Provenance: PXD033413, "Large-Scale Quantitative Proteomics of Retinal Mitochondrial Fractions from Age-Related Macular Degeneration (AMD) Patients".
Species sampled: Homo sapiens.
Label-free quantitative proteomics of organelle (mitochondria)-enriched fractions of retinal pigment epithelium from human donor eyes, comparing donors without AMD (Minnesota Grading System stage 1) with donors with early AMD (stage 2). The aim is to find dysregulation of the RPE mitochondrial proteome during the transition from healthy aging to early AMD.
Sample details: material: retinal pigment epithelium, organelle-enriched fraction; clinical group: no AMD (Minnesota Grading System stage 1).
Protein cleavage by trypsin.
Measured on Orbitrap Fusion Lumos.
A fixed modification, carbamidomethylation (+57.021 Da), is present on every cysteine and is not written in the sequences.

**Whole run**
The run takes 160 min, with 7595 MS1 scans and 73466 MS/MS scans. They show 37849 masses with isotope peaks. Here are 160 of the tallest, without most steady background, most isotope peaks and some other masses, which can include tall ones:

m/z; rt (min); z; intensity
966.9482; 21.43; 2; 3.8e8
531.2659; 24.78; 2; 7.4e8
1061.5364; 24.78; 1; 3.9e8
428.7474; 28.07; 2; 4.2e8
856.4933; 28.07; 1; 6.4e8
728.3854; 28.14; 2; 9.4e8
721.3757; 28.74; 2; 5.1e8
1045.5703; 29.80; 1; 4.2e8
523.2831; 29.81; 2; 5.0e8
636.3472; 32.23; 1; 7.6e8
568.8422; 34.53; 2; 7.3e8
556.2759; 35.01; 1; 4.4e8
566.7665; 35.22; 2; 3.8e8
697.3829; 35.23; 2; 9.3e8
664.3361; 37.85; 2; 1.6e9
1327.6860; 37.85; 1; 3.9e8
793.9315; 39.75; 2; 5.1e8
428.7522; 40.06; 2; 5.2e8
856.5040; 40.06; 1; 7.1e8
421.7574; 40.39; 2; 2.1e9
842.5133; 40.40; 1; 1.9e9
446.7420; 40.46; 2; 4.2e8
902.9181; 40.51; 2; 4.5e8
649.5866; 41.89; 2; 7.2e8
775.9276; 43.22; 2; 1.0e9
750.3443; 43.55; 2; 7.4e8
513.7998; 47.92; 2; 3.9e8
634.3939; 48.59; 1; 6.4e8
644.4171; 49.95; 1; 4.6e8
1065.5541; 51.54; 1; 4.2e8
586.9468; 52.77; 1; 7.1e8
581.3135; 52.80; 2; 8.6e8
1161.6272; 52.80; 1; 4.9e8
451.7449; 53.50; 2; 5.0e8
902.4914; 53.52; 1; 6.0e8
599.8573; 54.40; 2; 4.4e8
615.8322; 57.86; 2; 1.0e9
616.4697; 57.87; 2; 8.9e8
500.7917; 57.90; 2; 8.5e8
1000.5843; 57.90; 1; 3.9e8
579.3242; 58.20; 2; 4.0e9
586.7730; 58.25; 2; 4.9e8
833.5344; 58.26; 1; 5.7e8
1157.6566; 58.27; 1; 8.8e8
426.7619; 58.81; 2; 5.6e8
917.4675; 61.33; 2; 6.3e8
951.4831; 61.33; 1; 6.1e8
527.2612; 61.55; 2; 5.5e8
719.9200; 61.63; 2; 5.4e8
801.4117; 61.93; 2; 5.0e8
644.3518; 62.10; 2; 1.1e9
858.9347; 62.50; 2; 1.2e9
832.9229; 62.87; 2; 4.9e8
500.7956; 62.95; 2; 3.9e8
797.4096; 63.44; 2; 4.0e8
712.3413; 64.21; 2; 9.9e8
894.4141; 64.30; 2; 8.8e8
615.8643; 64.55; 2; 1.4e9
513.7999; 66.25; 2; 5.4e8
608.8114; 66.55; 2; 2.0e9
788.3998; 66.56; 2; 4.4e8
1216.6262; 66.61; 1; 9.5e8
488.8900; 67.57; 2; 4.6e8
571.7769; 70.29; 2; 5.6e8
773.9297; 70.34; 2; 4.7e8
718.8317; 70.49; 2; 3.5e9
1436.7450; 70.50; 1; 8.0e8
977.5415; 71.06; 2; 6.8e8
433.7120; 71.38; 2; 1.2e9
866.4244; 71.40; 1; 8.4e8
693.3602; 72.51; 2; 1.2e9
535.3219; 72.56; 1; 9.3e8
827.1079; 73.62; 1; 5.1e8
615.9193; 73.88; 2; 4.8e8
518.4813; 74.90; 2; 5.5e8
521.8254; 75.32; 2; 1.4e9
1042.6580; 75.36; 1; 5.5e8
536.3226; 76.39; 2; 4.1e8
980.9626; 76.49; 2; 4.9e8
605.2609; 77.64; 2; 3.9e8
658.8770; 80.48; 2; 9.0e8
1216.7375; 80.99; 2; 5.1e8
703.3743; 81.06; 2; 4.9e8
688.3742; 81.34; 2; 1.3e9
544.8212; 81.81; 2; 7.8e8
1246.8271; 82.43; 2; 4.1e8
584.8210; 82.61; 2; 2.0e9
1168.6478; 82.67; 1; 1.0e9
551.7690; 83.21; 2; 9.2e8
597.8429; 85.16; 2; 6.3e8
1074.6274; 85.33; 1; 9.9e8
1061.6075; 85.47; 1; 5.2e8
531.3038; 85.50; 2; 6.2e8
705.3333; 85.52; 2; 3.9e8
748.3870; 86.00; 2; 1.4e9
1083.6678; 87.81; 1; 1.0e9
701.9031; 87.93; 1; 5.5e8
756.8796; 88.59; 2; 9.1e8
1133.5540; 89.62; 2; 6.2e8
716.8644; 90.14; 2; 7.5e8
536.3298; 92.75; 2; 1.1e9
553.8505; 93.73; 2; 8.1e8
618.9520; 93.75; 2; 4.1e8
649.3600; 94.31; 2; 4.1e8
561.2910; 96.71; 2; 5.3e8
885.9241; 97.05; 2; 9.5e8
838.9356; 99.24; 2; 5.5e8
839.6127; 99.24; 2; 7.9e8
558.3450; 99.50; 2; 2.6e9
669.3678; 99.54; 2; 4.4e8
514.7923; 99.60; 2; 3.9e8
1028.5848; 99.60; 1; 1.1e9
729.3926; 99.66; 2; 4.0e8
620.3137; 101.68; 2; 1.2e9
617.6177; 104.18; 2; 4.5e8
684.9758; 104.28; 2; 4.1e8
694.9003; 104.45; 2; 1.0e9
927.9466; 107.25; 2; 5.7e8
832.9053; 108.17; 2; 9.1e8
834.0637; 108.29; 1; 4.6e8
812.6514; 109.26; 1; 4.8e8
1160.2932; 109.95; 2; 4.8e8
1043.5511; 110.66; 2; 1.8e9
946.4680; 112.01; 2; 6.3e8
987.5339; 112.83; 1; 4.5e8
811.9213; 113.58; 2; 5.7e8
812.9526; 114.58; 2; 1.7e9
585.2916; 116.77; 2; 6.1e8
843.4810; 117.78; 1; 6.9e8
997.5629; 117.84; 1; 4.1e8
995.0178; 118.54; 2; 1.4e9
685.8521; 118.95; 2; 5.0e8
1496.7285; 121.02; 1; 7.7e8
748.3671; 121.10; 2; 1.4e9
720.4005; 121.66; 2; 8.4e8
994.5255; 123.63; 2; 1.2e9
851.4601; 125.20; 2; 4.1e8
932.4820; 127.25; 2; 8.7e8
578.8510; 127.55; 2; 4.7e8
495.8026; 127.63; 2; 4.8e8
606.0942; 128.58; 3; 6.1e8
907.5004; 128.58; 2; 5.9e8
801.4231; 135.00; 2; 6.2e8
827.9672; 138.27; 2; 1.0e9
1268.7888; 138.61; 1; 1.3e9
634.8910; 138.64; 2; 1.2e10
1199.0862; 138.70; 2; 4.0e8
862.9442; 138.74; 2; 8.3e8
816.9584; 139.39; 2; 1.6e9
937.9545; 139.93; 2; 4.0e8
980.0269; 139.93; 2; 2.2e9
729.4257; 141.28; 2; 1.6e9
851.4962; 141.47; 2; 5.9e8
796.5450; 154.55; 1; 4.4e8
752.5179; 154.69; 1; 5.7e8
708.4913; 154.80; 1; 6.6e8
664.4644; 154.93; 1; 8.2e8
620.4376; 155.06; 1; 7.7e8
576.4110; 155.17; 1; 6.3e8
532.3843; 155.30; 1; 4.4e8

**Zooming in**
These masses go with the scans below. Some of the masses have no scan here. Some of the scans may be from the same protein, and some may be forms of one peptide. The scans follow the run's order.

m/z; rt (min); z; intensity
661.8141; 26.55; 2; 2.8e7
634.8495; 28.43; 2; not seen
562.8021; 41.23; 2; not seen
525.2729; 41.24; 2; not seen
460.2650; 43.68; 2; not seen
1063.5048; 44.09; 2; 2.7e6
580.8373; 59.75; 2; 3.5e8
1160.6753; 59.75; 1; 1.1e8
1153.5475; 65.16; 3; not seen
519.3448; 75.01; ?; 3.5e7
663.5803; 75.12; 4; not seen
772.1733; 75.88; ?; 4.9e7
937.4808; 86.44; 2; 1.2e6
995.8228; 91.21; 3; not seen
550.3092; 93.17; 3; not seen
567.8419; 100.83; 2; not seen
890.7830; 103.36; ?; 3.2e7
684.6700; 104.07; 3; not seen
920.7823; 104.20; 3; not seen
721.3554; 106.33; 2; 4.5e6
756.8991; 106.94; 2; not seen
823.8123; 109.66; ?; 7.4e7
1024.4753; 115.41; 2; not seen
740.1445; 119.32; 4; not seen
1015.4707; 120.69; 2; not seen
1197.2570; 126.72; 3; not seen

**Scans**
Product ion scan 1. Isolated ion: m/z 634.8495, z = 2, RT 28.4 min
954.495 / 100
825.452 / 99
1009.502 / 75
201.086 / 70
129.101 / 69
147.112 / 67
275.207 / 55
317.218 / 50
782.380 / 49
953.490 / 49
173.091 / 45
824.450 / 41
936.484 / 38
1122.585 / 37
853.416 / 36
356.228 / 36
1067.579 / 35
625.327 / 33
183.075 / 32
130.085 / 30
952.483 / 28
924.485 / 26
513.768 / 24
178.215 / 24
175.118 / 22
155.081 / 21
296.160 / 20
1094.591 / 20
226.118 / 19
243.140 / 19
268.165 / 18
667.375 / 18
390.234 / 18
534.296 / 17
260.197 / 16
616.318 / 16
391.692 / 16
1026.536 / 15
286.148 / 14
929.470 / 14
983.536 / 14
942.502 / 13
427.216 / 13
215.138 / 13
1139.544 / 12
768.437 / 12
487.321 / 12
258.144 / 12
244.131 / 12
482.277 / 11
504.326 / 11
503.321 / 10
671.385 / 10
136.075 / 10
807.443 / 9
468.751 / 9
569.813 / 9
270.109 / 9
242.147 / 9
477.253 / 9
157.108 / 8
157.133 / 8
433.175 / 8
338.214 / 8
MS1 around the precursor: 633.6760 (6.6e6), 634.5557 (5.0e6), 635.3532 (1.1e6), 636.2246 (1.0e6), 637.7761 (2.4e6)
Peak assignments: 147.112 = y1; 260.197 = y2; 317.218 = y3; 487.321 = y5; 983.536 = y10; 286.148 = b2; 482.277 = b4; 782.380 = b7; 391.692 = b7++; 853.416 = b8; 427.216 = b8++; 952.483 = b9; 1009.502 = b10; 1122.585 = b11; 129.101 = y1-H2O; 130.085 = y1-NH3; 1094.591 = y11-H2O; 924.485 = a9
Putative peptide: REPVGQDAVGLK
ID confidence: confident, 99%
Source protein: Neurogenic locus notch homolog protein 2 (NOTCH2, Q04721)
Apparently also in the isolation window: EAIEGTYIDKK (2+), giving 201.086 = b2; 275.207 = y2; 390.234 = y3; 503.321 = y4; 824.450 = y7; 953.490 = y8

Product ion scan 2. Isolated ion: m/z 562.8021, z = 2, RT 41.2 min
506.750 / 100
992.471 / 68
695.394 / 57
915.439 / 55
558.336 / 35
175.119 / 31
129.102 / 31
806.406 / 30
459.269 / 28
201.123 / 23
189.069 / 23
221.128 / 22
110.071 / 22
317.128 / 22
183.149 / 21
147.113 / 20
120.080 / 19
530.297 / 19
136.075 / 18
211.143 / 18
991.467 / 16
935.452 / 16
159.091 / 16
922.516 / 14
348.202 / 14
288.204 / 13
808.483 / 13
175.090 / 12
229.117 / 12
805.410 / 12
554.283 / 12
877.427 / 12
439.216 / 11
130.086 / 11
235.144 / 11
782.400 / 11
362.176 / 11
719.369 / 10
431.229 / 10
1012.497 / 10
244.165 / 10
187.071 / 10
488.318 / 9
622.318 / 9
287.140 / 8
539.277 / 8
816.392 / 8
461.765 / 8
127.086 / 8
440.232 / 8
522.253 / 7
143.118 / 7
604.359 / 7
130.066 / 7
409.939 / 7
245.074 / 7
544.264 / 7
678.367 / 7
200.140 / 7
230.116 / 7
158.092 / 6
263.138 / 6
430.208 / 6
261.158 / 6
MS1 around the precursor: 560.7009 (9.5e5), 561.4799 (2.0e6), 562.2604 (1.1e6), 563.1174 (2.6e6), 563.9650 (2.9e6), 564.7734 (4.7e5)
Peak assignments: 175.119 = y1; 288.204 = y2; 459.269 = y4; 558.336 = y5; 695.394 = y6; 348.202 = y6++; 808.483 = y7; 922.516 = y8; 461.765 = y8++; 317.128 = b3; 430.208 = b4; 158.092 = y1-NH3; 678.367 = y6-NH3; 175.090 = a2; 554.283 = precursor-NH3++; 110.071 = imm H
Putative peptide: AMNLHVGNLR
ID confidence: confident, 99%
Source protein: Tyrosine-protein phosphatase non-receptor type 23 (PTPN23, Q9H3S7)

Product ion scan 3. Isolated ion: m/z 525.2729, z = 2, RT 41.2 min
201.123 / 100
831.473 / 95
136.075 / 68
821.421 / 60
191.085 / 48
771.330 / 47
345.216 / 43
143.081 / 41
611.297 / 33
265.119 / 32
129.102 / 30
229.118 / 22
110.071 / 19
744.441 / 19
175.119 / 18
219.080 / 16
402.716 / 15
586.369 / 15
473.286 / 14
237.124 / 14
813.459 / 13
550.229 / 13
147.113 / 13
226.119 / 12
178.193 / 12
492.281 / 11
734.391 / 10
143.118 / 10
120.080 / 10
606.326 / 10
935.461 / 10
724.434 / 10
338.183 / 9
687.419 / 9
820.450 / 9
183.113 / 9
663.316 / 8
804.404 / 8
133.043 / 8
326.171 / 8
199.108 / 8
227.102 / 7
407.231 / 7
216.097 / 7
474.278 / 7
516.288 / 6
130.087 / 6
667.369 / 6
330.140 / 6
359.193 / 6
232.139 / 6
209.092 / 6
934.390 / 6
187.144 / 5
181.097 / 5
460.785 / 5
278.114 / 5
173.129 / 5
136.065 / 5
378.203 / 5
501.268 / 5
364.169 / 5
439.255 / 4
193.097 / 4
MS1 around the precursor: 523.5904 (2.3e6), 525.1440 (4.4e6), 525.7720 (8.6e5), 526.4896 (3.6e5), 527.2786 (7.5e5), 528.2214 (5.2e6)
Peak assignments: 175.119 = y1; 232.139 = y2; 473.286 = y4; 586.369 = y5; 687.419 = y6; 744.441 = y7; 831.473 = y8; 219.080 = b2; 813.459 = y8-H2O; 407.231 = y8-H2O++; 191.085 = a2; 359.193 = int. SGTI
Putative peptide: SMSGTIQLGR
ID confidence: confident, 99%
Source protein: Vesicle transport protein SEC20 (BNIP1, Q12981)
Apparently also in the isolation window: DLSQNFPTK (2+), giving 147.113 = y1; 229.118 = b2; 345.216 = y3; 492.281 = y4; 606.326 = y5; 734.391 = y6; 821.421 = y7

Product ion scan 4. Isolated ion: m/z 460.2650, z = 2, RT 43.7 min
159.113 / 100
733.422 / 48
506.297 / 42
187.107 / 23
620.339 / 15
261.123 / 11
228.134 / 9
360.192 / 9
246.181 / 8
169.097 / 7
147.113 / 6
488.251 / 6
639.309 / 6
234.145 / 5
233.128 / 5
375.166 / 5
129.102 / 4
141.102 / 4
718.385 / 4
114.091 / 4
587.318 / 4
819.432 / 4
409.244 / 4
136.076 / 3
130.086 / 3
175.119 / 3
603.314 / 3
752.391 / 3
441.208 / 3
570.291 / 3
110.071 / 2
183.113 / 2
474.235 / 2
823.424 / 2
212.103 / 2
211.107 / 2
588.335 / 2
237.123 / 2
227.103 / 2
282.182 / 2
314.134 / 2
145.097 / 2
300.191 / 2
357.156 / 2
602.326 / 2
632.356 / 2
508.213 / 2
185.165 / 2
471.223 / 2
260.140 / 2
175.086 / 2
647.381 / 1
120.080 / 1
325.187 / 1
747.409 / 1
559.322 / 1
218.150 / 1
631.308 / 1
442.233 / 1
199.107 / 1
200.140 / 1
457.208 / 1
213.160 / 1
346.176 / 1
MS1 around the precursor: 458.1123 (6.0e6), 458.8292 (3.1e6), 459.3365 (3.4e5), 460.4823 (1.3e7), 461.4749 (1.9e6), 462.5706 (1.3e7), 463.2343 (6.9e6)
Peak assignments: 147.113 = y1; 246.181 = y2; 409.244 = y3; 506.297 = y4; 620.339 = y5; 733.422 = y6; 187.107 = b2; 300.191 = b3; 129.102 = y1-H2O; 130.086 = y1-NH3; 603.314 = y5-NH3; 169.097 = b2-H2O; 282.182 = b3-H2O; 159.113 = a2; 185.165 = int. VL-CO; 200.140 = int. LN-CO; 212.103 = int. NP; 213.160 = int. VL; 228.134 = int. LN; 233.128 = int. PY-CO; 261.123 = int. PY; 325.187 = int. LNP; 360.192 = int. PYV; 375.166 = int. NPY; 474.235 = int. NPYV; 488.251 = int. LNPY; 136.076 = imm Y
Putative peptide: SVLNPYVK
ID confidence: confident, 99%
Source protein: ATP synthase peripheral stalk subunit OSCP, mitochondrial (ATP5PO, P48047)

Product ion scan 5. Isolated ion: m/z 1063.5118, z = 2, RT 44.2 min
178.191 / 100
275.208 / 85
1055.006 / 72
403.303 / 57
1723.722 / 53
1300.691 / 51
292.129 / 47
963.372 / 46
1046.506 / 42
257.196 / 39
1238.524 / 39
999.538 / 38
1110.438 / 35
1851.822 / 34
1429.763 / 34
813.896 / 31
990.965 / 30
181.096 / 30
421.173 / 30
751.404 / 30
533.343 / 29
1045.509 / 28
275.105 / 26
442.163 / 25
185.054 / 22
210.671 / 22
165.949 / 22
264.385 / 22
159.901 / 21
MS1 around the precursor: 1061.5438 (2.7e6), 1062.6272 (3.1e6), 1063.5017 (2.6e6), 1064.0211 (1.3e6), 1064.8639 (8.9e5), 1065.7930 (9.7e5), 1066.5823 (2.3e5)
Peak assignments: 275.208 = y2; 403.303 = y3; 1300.691 = y10; 292.129 = b2; 421.173 = b3; 1238.524 = b9; 1723.722 = b13; 1851.822 = b14; 257.196 = y2-H2O; 999.538 = y8-NH3; 275.105 = b2-NH3; 1055.006 = precursor-NH3++
Putative peptide: YQEEFEHFQQELDKKK
ID confidence: confident, 99%
Source protein: Protein ERGIC-53 (LMAN1, P49257)

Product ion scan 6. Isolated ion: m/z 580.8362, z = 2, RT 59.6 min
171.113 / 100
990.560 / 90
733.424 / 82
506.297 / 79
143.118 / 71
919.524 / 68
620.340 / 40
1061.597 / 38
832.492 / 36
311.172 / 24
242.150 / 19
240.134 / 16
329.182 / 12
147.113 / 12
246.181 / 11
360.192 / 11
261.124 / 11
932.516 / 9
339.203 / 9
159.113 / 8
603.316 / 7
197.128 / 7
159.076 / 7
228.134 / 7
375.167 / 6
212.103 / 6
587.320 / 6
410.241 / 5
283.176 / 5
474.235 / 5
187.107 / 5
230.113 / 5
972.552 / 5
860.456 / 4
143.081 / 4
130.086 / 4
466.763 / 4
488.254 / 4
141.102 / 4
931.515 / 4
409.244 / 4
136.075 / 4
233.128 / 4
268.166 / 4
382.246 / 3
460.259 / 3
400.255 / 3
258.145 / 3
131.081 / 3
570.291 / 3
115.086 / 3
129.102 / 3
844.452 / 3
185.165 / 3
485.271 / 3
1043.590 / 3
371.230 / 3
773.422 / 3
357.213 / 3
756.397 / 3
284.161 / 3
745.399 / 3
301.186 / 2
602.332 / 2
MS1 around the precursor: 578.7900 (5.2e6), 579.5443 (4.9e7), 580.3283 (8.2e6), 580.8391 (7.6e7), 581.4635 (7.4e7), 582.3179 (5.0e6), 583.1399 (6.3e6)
Relative to scan 4, the neutral mass is about 241.14 Da heavier. Recurring here: scan 4's y1, y2, y3, y4, y5 and y6.
Peak assignments: 147.113 = y1; 246.181 = y2; 409.244 = y3; 506.297 = y4; 620.340 = y5; 733.424 = y6; 832.492 = y7; 919.524 = y8; 990.560 = y9; 1061.597 = y10; 171.113 = b2; 242.150 = b3; 329.182 = b4; 129.102 = y1-H2O; 130.086 = y1-NH3; 603.316 = y5-NH3; 972.552 = y9-H2O; 1043.590 = y10-H2O; 311.172 = b4-H2O; 410.241 = b5-H2O; 143.118 = a2; 301.186 = a4; 115.086 = int. AA-CO; 131.081 = int. AS-CO; 143.081 = int. AA; 159.076 = int. AS; 159.113 = int. SV-CO; 187.107 = int. SV; 212.103 = int. NP; 228.134 = int. LN; 230.113 = int. AAS; 233.128 = int. PY-CO; 240.134 = int. ASV-H2O; 258.145 = int. ASV; 261.124 = int. PY; 360.192 = int. PYV; 371.230 = int. ASVL; 375.167 = int. NPY; 474.235 = int. NPYV; 136.075 = imm Y
Putative peptide: VAASVLNPYVK
ID confidence: confident, 99%
Source protein: ATP synthase peripheral stalk subunit OSCP, mitochondrial (ATP5PO, P48047)

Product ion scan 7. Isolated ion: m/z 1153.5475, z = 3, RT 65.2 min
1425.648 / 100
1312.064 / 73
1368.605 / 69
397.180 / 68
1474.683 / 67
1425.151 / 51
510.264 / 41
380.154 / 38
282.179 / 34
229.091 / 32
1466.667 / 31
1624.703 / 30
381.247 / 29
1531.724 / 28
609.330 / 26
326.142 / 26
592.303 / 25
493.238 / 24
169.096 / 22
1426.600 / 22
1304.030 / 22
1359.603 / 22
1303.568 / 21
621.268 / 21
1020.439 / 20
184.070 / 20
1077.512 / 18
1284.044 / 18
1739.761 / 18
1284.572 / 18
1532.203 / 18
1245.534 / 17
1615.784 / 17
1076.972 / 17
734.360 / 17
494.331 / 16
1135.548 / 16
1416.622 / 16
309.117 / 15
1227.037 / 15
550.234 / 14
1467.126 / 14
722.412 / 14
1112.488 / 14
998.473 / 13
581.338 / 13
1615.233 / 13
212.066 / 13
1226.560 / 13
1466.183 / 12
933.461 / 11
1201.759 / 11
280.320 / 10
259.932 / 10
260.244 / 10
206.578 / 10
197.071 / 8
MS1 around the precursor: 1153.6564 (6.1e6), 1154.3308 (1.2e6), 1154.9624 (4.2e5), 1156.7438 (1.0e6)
Peak assignments: 550.234 = y4; 621.268 = y5; 734.360 = y6; 933.461 = y8; 1227.037 = y22++; 1284.044 = y23++; 1425.648 = y26++; 1531.724 = y28++; 1615.784 = y30++; 1077.512 = y30+++; 229.091 = b2; 326.142 = b3; 397.180 = b4; 510.264 = b5; 609.330 = b6; 722.412 = b7; 1245.534 = y12-H2O; 1359.603 = y13-H2O; 1624.703 = y15-H2O; 1739.761 = y16-H2O; 1020.439 = y18-H2O++; 1076.972 = y19-H2O++; 1303.568 = y24-H2O++; 1304.030 = y24-NH3++; 1416.622 = y26-H2O++; 1466.183 = y27-H2O++; 1466.667 = y27-NH3++; 212.066 = b2-NH3; 309.117 = b3-NH3; 380.154 = b4-NH3; 493.238 = b5-NH3; 592.303 = b6-NH3; 581.338 = a6; 169.096 = int. PA; 282.179 = int. PAI; 381.247 = int. PAIV; 494.331 = int. PAIVI
Putative peptide: NNPAIVIIGNN[-17.0265]GQIHYDHQNDGASQALASCQR
ID confidence: unlikely, 10%
Also possible: NNPAIVIIGNNGQIHYDHQN[-17.0265]DGASQALASCQR (unlikely, 10%); NNPAIVIIGNNGQ[-17.0265]IHYDHQNDGASQALASCQR (unlikely, 5%); NNPAIVIIGNNGQIHYDHQ[-17.0265]NDGASQALASCQR (unlikely, 5%)
Same sequence; the site is what is uncertain.
Source protein: Protein ERGIC-53 (LMAN1, P49257), if the peptide is right

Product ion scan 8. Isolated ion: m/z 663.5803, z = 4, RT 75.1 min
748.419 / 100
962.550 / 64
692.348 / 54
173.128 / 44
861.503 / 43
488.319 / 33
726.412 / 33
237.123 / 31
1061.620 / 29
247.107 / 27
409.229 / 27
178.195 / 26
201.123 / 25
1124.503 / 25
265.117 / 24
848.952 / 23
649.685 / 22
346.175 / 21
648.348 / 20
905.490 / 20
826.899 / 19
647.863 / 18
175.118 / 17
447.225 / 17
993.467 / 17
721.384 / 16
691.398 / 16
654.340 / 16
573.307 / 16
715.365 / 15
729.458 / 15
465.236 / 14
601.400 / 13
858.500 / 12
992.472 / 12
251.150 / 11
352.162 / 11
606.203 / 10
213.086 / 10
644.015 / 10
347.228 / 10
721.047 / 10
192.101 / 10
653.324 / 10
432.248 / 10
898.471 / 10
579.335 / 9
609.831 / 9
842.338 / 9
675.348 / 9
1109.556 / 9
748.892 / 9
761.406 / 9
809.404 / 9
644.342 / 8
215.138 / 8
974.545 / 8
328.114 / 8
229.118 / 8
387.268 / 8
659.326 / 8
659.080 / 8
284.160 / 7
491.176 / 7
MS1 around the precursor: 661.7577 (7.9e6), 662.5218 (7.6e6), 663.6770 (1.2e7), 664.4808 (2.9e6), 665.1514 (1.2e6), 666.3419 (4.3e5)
Peak assignments: 175.118 = y1; 387.268 = y3; 488.319 = y4; 601.400 = y5; 729.458 = y6; 858.500 = y7; 579.335 = y10++; 647.863 = y11++; 432.248 = y11+++; 748.892 = y13++; 848.952 = y15++; 905.490 = y16++; 649.685 = y17+++; 721.047 = y19+++; 328.114 = b3; 491.176 = b4; 606.203 = b5; 842.338 = b7; 1124.503 = b20-NH3++; 659.080 = precursor-H2O++++; 659.326 = precursor-NH3++++; 352.162 = int. DVH; 721.384 = y19+++ M+1
Putative peptide: [-17.0265]-QDTYDVHLSLSDHGNKEQLTVIR
ID confidence: confident, 99%
Source protein: Cadherin-3 (CDH3, P22223)
Apparently also in the isolation window: YTVTLGGTSVTVK (2+), giving 265.117 = b2; 347.228 = y3; 465.236 = b4; 691.398 = y7; 748.419 = y8; 861.503 = y9; 962.550 = y10; 1061.620 = y11

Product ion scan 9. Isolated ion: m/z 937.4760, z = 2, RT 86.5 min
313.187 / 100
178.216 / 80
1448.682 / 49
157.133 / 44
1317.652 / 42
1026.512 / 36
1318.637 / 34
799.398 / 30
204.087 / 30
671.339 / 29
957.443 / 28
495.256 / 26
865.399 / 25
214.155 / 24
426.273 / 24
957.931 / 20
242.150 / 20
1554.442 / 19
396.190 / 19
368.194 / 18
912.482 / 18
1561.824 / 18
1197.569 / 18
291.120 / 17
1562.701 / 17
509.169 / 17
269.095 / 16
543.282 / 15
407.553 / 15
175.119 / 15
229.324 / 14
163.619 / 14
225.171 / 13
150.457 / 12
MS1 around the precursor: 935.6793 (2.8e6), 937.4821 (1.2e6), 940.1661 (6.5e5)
Peak assignments: 543.282 = y5; 671.339 = y6; 799.398 = y7; 912.482 = y8; 1026.512 = y9; 1317.652 = y11; 1448.682 = y12; 313.187 = b3; 426.273 = b4; 157.133 = a2; 214.155 = int. IQ-CO; 242.150 = int. IQ; 396.190 = int. QD[-18.0106]GL
Putative peptide: AIQIMYQNLQQD[-18.0106]GLEK
ID confidence: likely, 75%
Also possible: AIQIMYQNLQQDGLE[-18.0106]K (unlikely, 10%)
Same sequence; the site is what is uncertain.
Source protein: Carboxypeptidase Q (CPQ, Q9Y646)

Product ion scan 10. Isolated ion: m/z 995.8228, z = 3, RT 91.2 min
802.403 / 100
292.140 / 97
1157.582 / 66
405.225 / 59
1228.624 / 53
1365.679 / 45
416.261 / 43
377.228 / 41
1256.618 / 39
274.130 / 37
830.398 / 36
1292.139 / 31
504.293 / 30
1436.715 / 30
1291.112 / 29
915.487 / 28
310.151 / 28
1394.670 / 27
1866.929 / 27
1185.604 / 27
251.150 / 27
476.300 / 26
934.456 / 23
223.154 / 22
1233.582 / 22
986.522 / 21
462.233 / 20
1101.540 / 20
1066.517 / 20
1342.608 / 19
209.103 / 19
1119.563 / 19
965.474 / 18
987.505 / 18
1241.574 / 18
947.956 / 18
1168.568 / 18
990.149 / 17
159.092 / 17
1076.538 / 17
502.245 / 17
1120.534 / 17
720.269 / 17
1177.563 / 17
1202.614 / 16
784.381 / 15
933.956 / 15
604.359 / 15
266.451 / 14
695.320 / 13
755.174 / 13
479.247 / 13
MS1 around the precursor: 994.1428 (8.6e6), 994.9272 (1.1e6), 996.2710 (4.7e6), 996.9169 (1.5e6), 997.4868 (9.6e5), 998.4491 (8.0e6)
Peak assignments: 416.261 = y3; 802.403 = y7; 915.487 = y8; 986.522 = y9; 1157.582 = y11; 1228.624 = y12; 1365.679 = y13; 1436.715 = y14; 1866.929 = y17; 933.956 = y17++; 1076.538 = y20++; 1177.563 = y22++; 1241.574 = y23++; 1291.112 = y24++; 292.140 = b3; 405.225 = b4; 504.293 = b5; 1119.563 = b11; 784.381 = y7-H2O; 1168.568 = y22-H2O++; 274.130 = b3-H2O; 1101.540 = b11-H2O; 934.456 = b18-H2O++; 377.228 = a4; 476.300 = a5; 990.149 = precursor-NH3+++; 209.103 = int. AH; 223.154 = int. HL-CO; 251.150 = int. HL; 502.245 = int. PFWA; 159.092 = imm W
Putative peptide: GPHLVQSDGT[+27.9949]VPFWAHAGNAIPSSDQIR
ID confidence: likely, 65%
Also possible: GPHLVQS[+27.9949]DGTVPFWAHAGNAIPSSDQIR (unlikely, 20%)
Same sequence; the site is what is uncertain.
Source protein: Protein ERGIC-53 (LMAN1, P49257)

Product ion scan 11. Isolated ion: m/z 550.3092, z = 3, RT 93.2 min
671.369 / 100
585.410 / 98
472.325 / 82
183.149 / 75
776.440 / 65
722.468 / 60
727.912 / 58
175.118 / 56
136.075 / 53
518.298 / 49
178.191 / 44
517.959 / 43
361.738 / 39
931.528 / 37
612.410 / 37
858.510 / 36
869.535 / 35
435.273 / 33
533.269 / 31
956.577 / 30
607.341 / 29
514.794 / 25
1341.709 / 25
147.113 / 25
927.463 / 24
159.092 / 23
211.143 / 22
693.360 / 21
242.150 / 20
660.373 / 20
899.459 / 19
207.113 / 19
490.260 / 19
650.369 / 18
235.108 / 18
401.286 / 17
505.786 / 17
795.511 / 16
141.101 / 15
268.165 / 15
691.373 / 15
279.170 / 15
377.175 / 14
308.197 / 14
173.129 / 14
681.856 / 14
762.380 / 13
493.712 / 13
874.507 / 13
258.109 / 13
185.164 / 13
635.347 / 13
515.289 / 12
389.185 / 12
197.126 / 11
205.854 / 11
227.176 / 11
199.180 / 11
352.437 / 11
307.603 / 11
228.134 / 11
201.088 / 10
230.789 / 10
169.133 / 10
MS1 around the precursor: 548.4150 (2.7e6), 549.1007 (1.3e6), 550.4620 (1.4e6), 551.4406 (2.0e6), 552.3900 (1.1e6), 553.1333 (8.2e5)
Peak assignments: 175.118 = y1; 401.286 = y3; 472.325 = y4; 585.410 = y5; 722.468 = y6; 361.738 = y6++; 869.535 = y7; 435.273 = y7++; 956.577 = y8; 607.341 = y10++; 671.369 = y12++; 727.912 = y13++; 776.440 = y14++; 517.959 = y14+++; 308.197 = b3; 693.360 = b7; 927.463 = b9; 762.380 = b8-H2O; 899.459 = a9; 183.149 = int. PI-CO; 199.180 = int. LL-CO; 201.088 = int. AE; 207.113 = int. SF-CO; 211.143 = int. PI; 227.176 = int. LL; 235.108 = int. SF; 242.150 = int. IGA; 258.109 = int. EQ; 268.165 = int. PIG; 518.298 = y14+++ M+1
Putative peptide: PPIGAEQSFHLALLR
ID confidence: confident, 99%
Source protein: Solute carrier family 2, facilitated glucose transporter member 8 (SLC2A8, Q9NY64)

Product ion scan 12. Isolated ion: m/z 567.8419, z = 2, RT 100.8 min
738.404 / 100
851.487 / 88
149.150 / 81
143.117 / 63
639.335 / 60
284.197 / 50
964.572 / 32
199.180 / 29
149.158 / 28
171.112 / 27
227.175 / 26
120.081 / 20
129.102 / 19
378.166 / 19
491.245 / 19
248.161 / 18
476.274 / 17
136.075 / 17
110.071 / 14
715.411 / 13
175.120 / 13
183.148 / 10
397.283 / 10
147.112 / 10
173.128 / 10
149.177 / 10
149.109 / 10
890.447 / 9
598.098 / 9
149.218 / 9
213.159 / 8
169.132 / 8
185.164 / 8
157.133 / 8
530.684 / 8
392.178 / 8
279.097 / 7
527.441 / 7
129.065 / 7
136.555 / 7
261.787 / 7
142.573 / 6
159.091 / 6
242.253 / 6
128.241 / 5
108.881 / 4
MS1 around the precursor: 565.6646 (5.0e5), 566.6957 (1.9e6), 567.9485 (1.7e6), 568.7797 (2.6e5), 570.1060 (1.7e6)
Peak assignments: 147.112 = y1; 248.161 = y2; 476.274 = y4; 639.335 = y5; 738.404 = y6; 851.487 = y7; 964.572 = y8; 171.112 = b2; 284.197 = b3; 397.283 = b4; 129.102 = y1-H2O; 143.117 = a2; 185.164 = int. LV-CO; 199.180 = int. II-CO; 213.159 = int. LV; 227.175 = int. II; 279.097 = int. YD; 378.166 = int. VYD; 136.075 = imm Y
Putative peptide: GIILVYDITK
ID confidence: confident, 99%
Source protein: Ras-related protein Rab-12 (RAB12, Q6IQ22)

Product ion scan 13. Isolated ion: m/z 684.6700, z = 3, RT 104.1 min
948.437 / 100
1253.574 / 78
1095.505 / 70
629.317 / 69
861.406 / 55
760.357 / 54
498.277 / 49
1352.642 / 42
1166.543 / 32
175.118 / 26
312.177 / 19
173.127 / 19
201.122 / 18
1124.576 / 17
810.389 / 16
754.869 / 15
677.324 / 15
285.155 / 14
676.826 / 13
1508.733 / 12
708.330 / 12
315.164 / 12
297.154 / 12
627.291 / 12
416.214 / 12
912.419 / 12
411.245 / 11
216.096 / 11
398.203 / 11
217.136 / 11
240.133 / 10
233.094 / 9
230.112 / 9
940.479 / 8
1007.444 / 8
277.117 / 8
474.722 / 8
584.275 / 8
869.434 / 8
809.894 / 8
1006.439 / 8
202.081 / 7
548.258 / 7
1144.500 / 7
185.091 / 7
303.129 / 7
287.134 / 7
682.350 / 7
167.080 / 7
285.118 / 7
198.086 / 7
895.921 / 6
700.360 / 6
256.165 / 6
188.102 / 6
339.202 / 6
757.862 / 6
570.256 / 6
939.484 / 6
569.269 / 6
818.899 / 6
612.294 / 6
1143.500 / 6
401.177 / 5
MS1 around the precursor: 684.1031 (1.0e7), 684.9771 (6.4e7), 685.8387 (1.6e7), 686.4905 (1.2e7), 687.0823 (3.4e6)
Peak assignments: 175.118 = y1; 312.177 = y2; 411.245 = y3; 498.277 = y4; 629.317 = y5; 760.357 = y6; 861.406 = y7; 948.437 = y8; 474.722 = y8++; 1095.505 = y9; 548.258 = y9++; 1166.543 = y10; 1253.574 = y11; 627.291 = y11++; 1352.642 = y12; 676.826 = y12++; 1508.733 = y14; 754.869 = y14++; 818.899 = y15++; 201.122 = b2; 315.164 = b3; 416.214 = b4; 700.360 = b7; 612.294 = y5-NH3; 809.894 = y15-H2O++; 810.389 = y15-NH3++; 297.154 = b3-H2O; 398.203 = b4-H2O; 682.350 = b7-H2O; 939.484 = b10-H2O; 940.479 = b10-NH3; 173.127 = a2; 188.102 = int. NT-CO; 198.086 = int. NT-H2O; 202.081 = int. SN; 216.096 = int. NT; 230.112 = int. TQ; 233.094 = int. TM; 256.165 = int. GVV; 285.118 = int. SNT-H2O; 285.155 = int. QGV; 287.134 = int. TQG; 303.129 = int. SNT; 401.177 = int. NTQG; 677.324 = y12++ M+1
Putative peptide: LSNTQGVVSAFSTMMSVHR
ID confidence: confident, 99%
Source protein: ATP synthase peripheral stalk subunit OSCP, mitochondrial (ATP5PO, P48047)

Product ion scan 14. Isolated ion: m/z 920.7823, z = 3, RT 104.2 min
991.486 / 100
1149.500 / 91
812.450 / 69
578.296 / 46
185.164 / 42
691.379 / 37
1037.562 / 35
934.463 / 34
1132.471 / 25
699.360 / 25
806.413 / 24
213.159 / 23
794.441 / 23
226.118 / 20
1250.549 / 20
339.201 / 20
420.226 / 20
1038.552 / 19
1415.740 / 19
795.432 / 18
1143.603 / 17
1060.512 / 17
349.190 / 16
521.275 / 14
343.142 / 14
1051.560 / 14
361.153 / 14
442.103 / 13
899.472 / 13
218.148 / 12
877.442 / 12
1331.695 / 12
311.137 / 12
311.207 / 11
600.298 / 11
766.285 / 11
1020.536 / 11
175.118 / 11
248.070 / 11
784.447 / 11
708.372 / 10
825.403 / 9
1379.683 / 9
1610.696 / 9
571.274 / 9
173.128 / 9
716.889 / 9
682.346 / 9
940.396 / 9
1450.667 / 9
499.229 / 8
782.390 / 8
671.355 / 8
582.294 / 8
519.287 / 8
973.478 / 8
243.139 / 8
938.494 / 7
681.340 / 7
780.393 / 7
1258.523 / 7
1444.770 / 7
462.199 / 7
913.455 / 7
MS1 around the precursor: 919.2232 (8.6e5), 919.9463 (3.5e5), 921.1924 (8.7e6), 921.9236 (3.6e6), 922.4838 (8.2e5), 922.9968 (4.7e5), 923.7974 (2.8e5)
Peak assignments: 218.148 = y2; 1149.500 = y12; 1250.549 = y13; 1450.667 = y15; 1610.696 = y16; 213.159 = b2; 571.274 = b5; 699.360 = b6; 812.450 = b7; 1037.562 = b10; 519.287 = b10++; 806.413 = b15++; 1132.471 = y12-NH3; 682.346 = b6-NH3; 794.441 = b7-H2O; 795.432 = b7-NH3; 1020.536 = b10-NH3; 1379.683 = b13-H2O; 877.442 = b16-H2O++; 934.463 = b18-H2O++; 185.164 = a2; 226.118 = int. PGA; 248.070 = int. CS; 339.201 = int. LPGA; 343.142 = int. ICS-H2O; 361.153 = int. ICS; 462.199 = int. CSLT; 499.229 = int. PGAIC
Putative peptide: VLEDNKLPGAICSLTCGGAD[-18.0106]IGTAM[+15.9949]AK
ID confidence: unlikely, 20%
Also possible: VLEDNKLPGAICSLTCGGADIGT[-18.0106]AM[+15.9949]AK (unlikely, 15%)
Same sequence; the site is what is uncertain.
Source protein: Alpha-aminoadipic semialdehyde dehydrogenase (ALDH7A1, P49419), if the peptide is right

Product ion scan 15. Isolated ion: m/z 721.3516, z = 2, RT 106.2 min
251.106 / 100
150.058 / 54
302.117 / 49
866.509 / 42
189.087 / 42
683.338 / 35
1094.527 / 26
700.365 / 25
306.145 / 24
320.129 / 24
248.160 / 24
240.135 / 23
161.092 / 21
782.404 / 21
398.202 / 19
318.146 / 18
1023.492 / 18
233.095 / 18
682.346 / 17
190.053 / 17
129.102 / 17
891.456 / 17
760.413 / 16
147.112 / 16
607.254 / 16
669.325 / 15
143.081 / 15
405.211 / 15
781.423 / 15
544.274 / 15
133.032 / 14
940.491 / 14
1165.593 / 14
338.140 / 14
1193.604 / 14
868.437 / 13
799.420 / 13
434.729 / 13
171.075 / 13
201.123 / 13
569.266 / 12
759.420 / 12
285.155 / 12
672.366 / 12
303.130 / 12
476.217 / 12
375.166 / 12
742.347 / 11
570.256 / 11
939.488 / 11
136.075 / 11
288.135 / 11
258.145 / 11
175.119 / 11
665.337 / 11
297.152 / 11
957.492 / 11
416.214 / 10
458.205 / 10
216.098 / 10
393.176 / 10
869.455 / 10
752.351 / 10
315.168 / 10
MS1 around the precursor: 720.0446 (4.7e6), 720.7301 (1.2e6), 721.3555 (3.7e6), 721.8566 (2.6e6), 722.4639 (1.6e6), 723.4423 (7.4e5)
Compared with scan 13, the neutral mass is about 610.30 Da lighter. Shared peaks include scan 13's b2, b3, b4 and b7. Shifted by that mass: that scan's y6 to 150.058 (y1 here), y7 to 251.106 (y2 here), y8 to 338.140 (y3 here), y12 to 742.347 (y7 here).
Peak assignments: 150.058 = y1; 251.106 = y2; 338.140 = y3; 742.347 = y7; 201.123 = b2; 315.168 = b3; 416.214 = b4; 544.274 = b5; 700.365 = b7; 799.420 = b8; 957.492 = b10; 233.095 = y2-H2O; 320.129 = y3-H2O; 297.152 = b3-H2O; 398.202 = b4-H2O; 682.346 = b7-H2O; 683.338 = b7-NH3; 781.423 = b8-H2O; 782.404 = b8-NH3; 868.437 = b9-H2O; 939.488 = b10-H2O; 940.491 = b10-NH3; 672.366 = a7; 161.092 = int. ST-CO; 171.075 = int. ST-H2O; 189.087 = int. ST; 216.098 = int. NT; 240.135 = int. VSA-H2O; 258.145 = int. VSA; 285.155 = int. QGV; 288.135 = int. SAF-H2O; 303.130 = int. SNT; 306.145 = int. SAF; 393.176 = int. SAFS; 405.211 = int. VSAF
Putative peptide: LSNTQGVVSAFSTM
ID confidence: confident, 99%
Source protein: ATP synthase peripheral stalk subunit OSCP, mitochondrial (ATP5PO, P48047)

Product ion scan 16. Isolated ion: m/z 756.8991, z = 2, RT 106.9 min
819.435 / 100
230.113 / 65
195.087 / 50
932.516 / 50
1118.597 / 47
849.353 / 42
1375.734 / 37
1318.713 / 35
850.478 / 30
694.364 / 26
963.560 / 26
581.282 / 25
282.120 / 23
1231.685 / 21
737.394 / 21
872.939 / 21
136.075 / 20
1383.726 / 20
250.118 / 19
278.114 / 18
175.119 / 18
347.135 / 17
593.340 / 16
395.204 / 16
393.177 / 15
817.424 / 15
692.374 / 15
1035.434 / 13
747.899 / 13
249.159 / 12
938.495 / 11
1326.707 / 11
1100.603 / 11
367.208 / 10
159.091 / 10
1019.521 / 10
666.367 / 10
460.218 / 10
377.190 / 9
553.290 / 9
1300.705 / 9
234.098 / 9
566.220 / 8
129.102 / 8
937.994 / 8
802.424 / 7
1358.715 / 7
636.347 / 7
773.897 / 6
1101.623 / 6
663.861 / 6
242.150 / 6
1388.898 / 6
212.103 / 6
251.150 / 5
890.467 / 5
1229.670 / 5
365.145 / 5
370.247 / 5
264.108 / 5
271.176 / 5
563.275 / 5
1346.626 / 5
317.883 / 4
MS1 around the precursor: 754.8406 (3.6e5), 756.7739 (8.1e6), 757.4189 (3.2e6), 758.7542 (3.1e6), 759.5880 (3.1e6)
Peak assignments: 175.119 = y1; 593.340 = y5; 819.435 = y7; 932.516 = y8; 1118.597 = y9; 1231.685 = y10; 1318.713 = y11; 1375.734 = y12; 195.087 = b2; 282.120 = b3; 395.204 = b4; 581.282 = b5; 694.364 = b6; 271.176 = y2-NH3; 1300.705 = y11-H2O; 1358.715 = y12-NH3; 264.108 = b3-H2O; 377.190 = b4-H2O; 563.275 = b5-H2O; 367.208 = a4; 553.290 = a5; 666.367 = a6; 747.899 = precursor-H2O++; 159.091 = imm W
Putative peptide: HGSLWLPEGFTLR
ID confidence: confident, 99%
Source protein: Neurogenic locus notch homolog protein 2 (NOTCH2, Q04721)

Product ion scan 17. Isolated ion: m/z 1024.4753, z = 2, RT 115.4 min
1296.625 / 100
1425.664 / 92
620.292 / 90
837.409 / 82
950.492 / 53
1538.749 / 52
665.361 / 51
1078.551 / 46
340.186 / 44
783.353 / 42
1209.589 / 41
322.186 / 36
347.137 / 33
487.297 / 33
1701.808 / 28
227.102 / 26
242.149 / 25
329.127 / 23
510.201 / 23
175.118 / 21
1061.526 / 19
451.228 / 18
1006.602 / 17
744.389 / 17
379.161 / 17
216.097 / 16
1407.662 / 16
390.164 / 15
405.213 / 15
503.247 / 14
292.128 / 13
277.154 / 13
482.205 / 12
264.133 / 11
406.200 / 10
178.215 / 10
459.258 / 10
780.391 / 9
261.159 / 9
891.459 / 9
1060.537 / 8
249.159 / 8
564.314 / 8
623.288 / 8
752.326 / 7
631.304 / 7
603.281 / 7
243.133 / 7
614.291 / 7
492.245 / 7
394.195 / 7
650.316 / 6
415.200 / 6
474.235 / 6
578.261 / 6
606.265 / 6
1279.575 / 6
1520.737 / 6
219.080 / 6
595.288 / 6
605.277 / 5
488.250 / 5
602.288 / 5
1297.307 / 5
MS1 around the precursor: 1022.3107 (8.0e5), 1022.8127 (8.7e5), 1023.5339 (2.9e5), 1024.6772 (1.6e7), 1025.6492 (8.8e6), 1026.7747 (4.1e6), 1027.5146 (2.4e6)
Peak assignments: 175.118 = y1; 322.186 = y2; 451.228 = y3; 564.314 = y4; 665.361 = y5; 780.391 = y6; 837.409 = y7; 950.492 = y8; 1078.551 = y9; 1209.589 = y10; 1296.625 = y11; 1425.664 = y12; 1538.749 = y13; 1701.808 = y14; 219.080 = b2; 347.137 = b3; 510.201 = b4; 623.288 = b5; 752.326 = b6; 1060.537 = y9-H2O; 1061.526 = y9-NH3; 1407.662 = y12-H2O; 1520.737 = y13-H2O; 329.127 = b3-H2O; 605.277 = b5-H2O; 482.205 = a4; 595.288 = a5; 216.097 = int. SQ; 242.149 = int. QI; 243.133 = int. LE; 249.159 = int. YL-CO; 264.133 = int. QY-CO; 277.154 = int. YL; 292.128 = int. QY; 379.161 = int. SQY; 405.213 = int. QYL; 492.245 = int. SQYL
Putative peptide: MSQYLESMQIGDTIEFR
ID confidence: confident, 99%
Source protein: NADH-cytochrome b5 reductase 3 (CYB5R3, P00387)

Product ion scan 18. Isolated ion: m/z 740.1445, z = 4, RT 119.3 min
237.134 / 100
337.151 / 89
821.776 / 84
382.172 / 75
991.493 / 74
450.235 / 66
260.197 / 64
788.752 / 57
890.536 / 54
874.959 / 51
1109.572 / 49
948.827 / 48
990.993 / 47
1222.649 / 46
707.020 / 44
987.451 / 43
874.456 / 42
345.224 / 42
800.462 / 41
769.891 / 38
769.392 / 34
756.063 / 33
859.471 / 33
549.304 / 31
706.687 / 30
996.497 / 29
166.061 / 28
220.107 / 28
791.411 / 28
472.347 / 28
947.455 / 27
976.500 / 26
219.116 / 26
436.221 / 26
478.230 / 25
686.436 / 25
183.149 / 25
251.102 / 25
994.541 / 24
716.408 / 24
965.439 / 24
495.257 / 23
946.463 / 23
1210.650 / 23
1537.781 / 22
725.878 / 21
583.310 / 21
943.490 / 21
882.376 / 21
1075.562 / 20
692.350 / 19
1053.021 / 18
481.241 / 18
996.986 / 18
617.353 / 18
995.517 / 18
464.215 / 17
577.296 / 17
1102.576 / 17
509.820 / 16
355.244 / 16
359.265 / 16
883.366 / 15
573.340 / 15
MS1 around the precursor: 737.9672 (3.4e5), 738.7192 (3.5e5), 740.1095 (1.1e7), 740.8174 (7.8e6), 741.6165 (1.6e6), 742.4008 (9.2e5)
Peak assignments: 260.197 = y2; 359.265 = y3; 472.347 = y4; 686.436 = y6; 890.536 = y8; 509.820 = y9++; 725.878 = y13++; 1537.781 = y14; 769.392 = y14++; 874.456 = y16++; 583.310 = y16+++; 788.752 = y21+++; 821.776 = y22+++; 859.471 = y23+++; 948.827 = y26+++; 382.172 = b4; 495.257 = b5; 1210.650 = b11; 478.230 = b5-NH3; 577.296 = b6-NH3; 355.244 = int. VVR; 769.891 = y14++ M+1; 874.959 = y16++ M+1
Putative peptide: ID[-18.0106]GNLVVRPYTPISSDDDKGFVDLVIK
ID confidence: probable, 85%
Source protein: NADH-cytochrome b5 reductase 3 (CYB5R3, P00387)

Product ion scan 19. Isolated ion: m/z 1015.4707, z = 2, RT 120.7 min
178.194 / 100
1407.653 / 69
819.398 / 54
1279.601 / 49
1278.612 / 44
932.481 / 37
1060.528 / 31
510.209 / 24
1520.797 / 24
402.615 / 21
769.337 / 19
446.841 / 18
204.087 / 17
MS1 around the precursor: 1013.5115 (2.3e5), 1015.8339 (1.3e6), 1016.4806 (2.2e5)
Peak assignments: 819.398 = y7; 932.481 = y8; 1278.612 = y11; 1407.653 = y12
Putative peptide: MSQYLESMQIGD[-18.0106]TIEFR
ID confidence: unlikely, 25%
Also possible: MSQYLESMQIGDT[-18.0106]IEFR (unlikely, 10%)
Same sequence; the site is what is uncertain.
Source protein: NADH-cytochrome b5 reductase 3 (CYB5R3, P00387), if the peptide is right

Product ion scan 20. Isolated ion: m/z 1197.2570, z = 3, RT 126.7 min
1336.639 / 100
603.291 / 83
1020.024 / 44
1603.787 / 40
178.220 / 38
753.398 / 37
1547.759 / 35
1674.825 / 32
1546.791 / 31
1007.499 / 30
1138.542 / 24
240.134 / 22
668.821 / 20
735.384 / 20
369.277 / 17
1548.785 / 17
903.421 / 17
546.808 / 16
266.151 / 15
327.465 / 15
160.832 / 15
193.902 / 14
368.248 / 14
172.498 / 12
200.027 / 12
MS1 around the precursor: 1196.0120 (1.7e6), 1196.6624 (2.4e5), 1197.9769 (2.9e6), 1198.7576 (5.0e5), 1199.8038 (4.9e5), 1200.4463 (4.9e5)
Peak assignments: 603.291 = y5; 1007.499 = y8; 1138.542 = y9; 1336.639 = y11; 668.821 = y11++; 1546.791 = y13; 1603.787 = y14; 1674.825 = y15; 1020.024 = y19++; 753.398 = b9; 240.134 = b3-H2O; 735.384 = b9-H2O; 266.151 = int. PPA
Putative peptide: GSIAQPAGAPQPQSTCPPAVAGPLPTMYQIPEMAR
ID confidence: probable, 90%
Source protein: Neurogenic locus notch homolog protein 2 (NOTCH2, Q04721)

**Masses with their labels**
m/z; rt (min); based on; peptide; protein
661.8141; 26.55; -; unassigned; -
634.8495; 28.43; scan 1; REPVGQDAVGLK; NOTCH2
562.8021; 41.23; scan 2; AMNLHVGNLR; PTPN23
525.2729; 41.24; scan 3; SMSGTIQLGR; BNIP1
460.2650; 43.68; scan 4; SVLNPYVK; ATP5PO
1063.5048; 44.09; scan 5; YQEEFEHFQQELDKKK; LMAN1
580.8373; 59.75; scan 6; VAASVLNPYVK; ATP5PO
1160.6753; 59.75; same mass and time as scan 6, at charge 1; VAASVLNPYVK; ATP5PO
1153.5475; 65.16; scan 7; NNPAIVIIGNN[-17.0265]GQIHYDHQNDGASQALASCQR (only a guess); LMAN1, if the peptide is right
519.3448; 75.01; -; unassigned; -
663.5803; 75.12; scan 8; [-17.0265]-QDTYDVHLSLSDHGNKEQLTVIR; CDH3
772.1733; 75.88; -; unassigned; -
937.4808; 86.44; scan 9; AIQIMYQNLQQD[-18.0106]GLEK (site uncertain); CPQ
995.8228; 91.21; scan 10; GPHLVQSDGT[+27.9949]VPFWAHAGNAIPSSDQIR (site uncertain); LMAN1
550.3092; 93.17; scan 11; PPIGAEQSFHLALLR; SLC2A8
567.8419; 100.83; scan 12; GIILVYDITK; RAB12
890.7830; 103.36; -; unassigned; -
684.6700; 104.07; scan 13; LSNTQGVVSAFSTMMSVHR; ATP5PO
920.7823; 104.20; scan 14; VLEDNKLPGAICSLTCGGAD[-18.0106]IGTAM[+15.9949]AK (only a guess); ALDH7A1, if the peptide is right
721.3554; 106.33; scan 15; LSNTQGVVSAFSTM; ATP5PO
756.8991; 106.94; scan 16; HGSLWLPEGFTLR; NOTCH2
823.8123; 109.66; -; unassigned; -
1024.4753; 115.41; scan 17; MSQYLESMQIGDTIEFR; CYB5R3
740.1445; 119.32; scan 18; ID[-18.0106]GNLVVRPYTPISSDDDKGFVDLVIK; CYB5R3
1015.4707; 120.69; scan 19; MSQYLESMQIGD[-18.0106]TIEFR (only a guess); CYB5R3, if the peptide is right
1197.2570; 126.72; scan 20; GSIAQPAGAPQPQSTCPPAVAGPLPTMYQIPEMAR; NOTCH2

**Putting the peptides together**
- Scans 1, 16 and 20: 3 peptides of Neurogenic locus notch homolog protein 2 (NOTCH2, Q04721). These scans cover residues 1706-1718, 1727-1738 and 2313-2347 of its 2471 residues.
- Scans 4, 6, 13 and 15: 4 peptides of ATP synthase peripheral stalk subunit OSCP, mitochondrial (ATP5PO, P48047). These scans cover residues 74-84 and 118-136 of its 213 residues.
- Scans 5 and 10: 2 peptides of Protein ERGIC-53 (LMAN1, P49257). These scans cover residues 54-81 and 289-304 of its 510 residues. Scan 7 may belong here too.
- Scans 17 and 18: 2 peptides of NADH-cytochrome b5 reductase 3 (CYB5R3, P00387). These scans cover residues 85-111 and 127-143 of its 301 residues. Scan 19 may belong here too.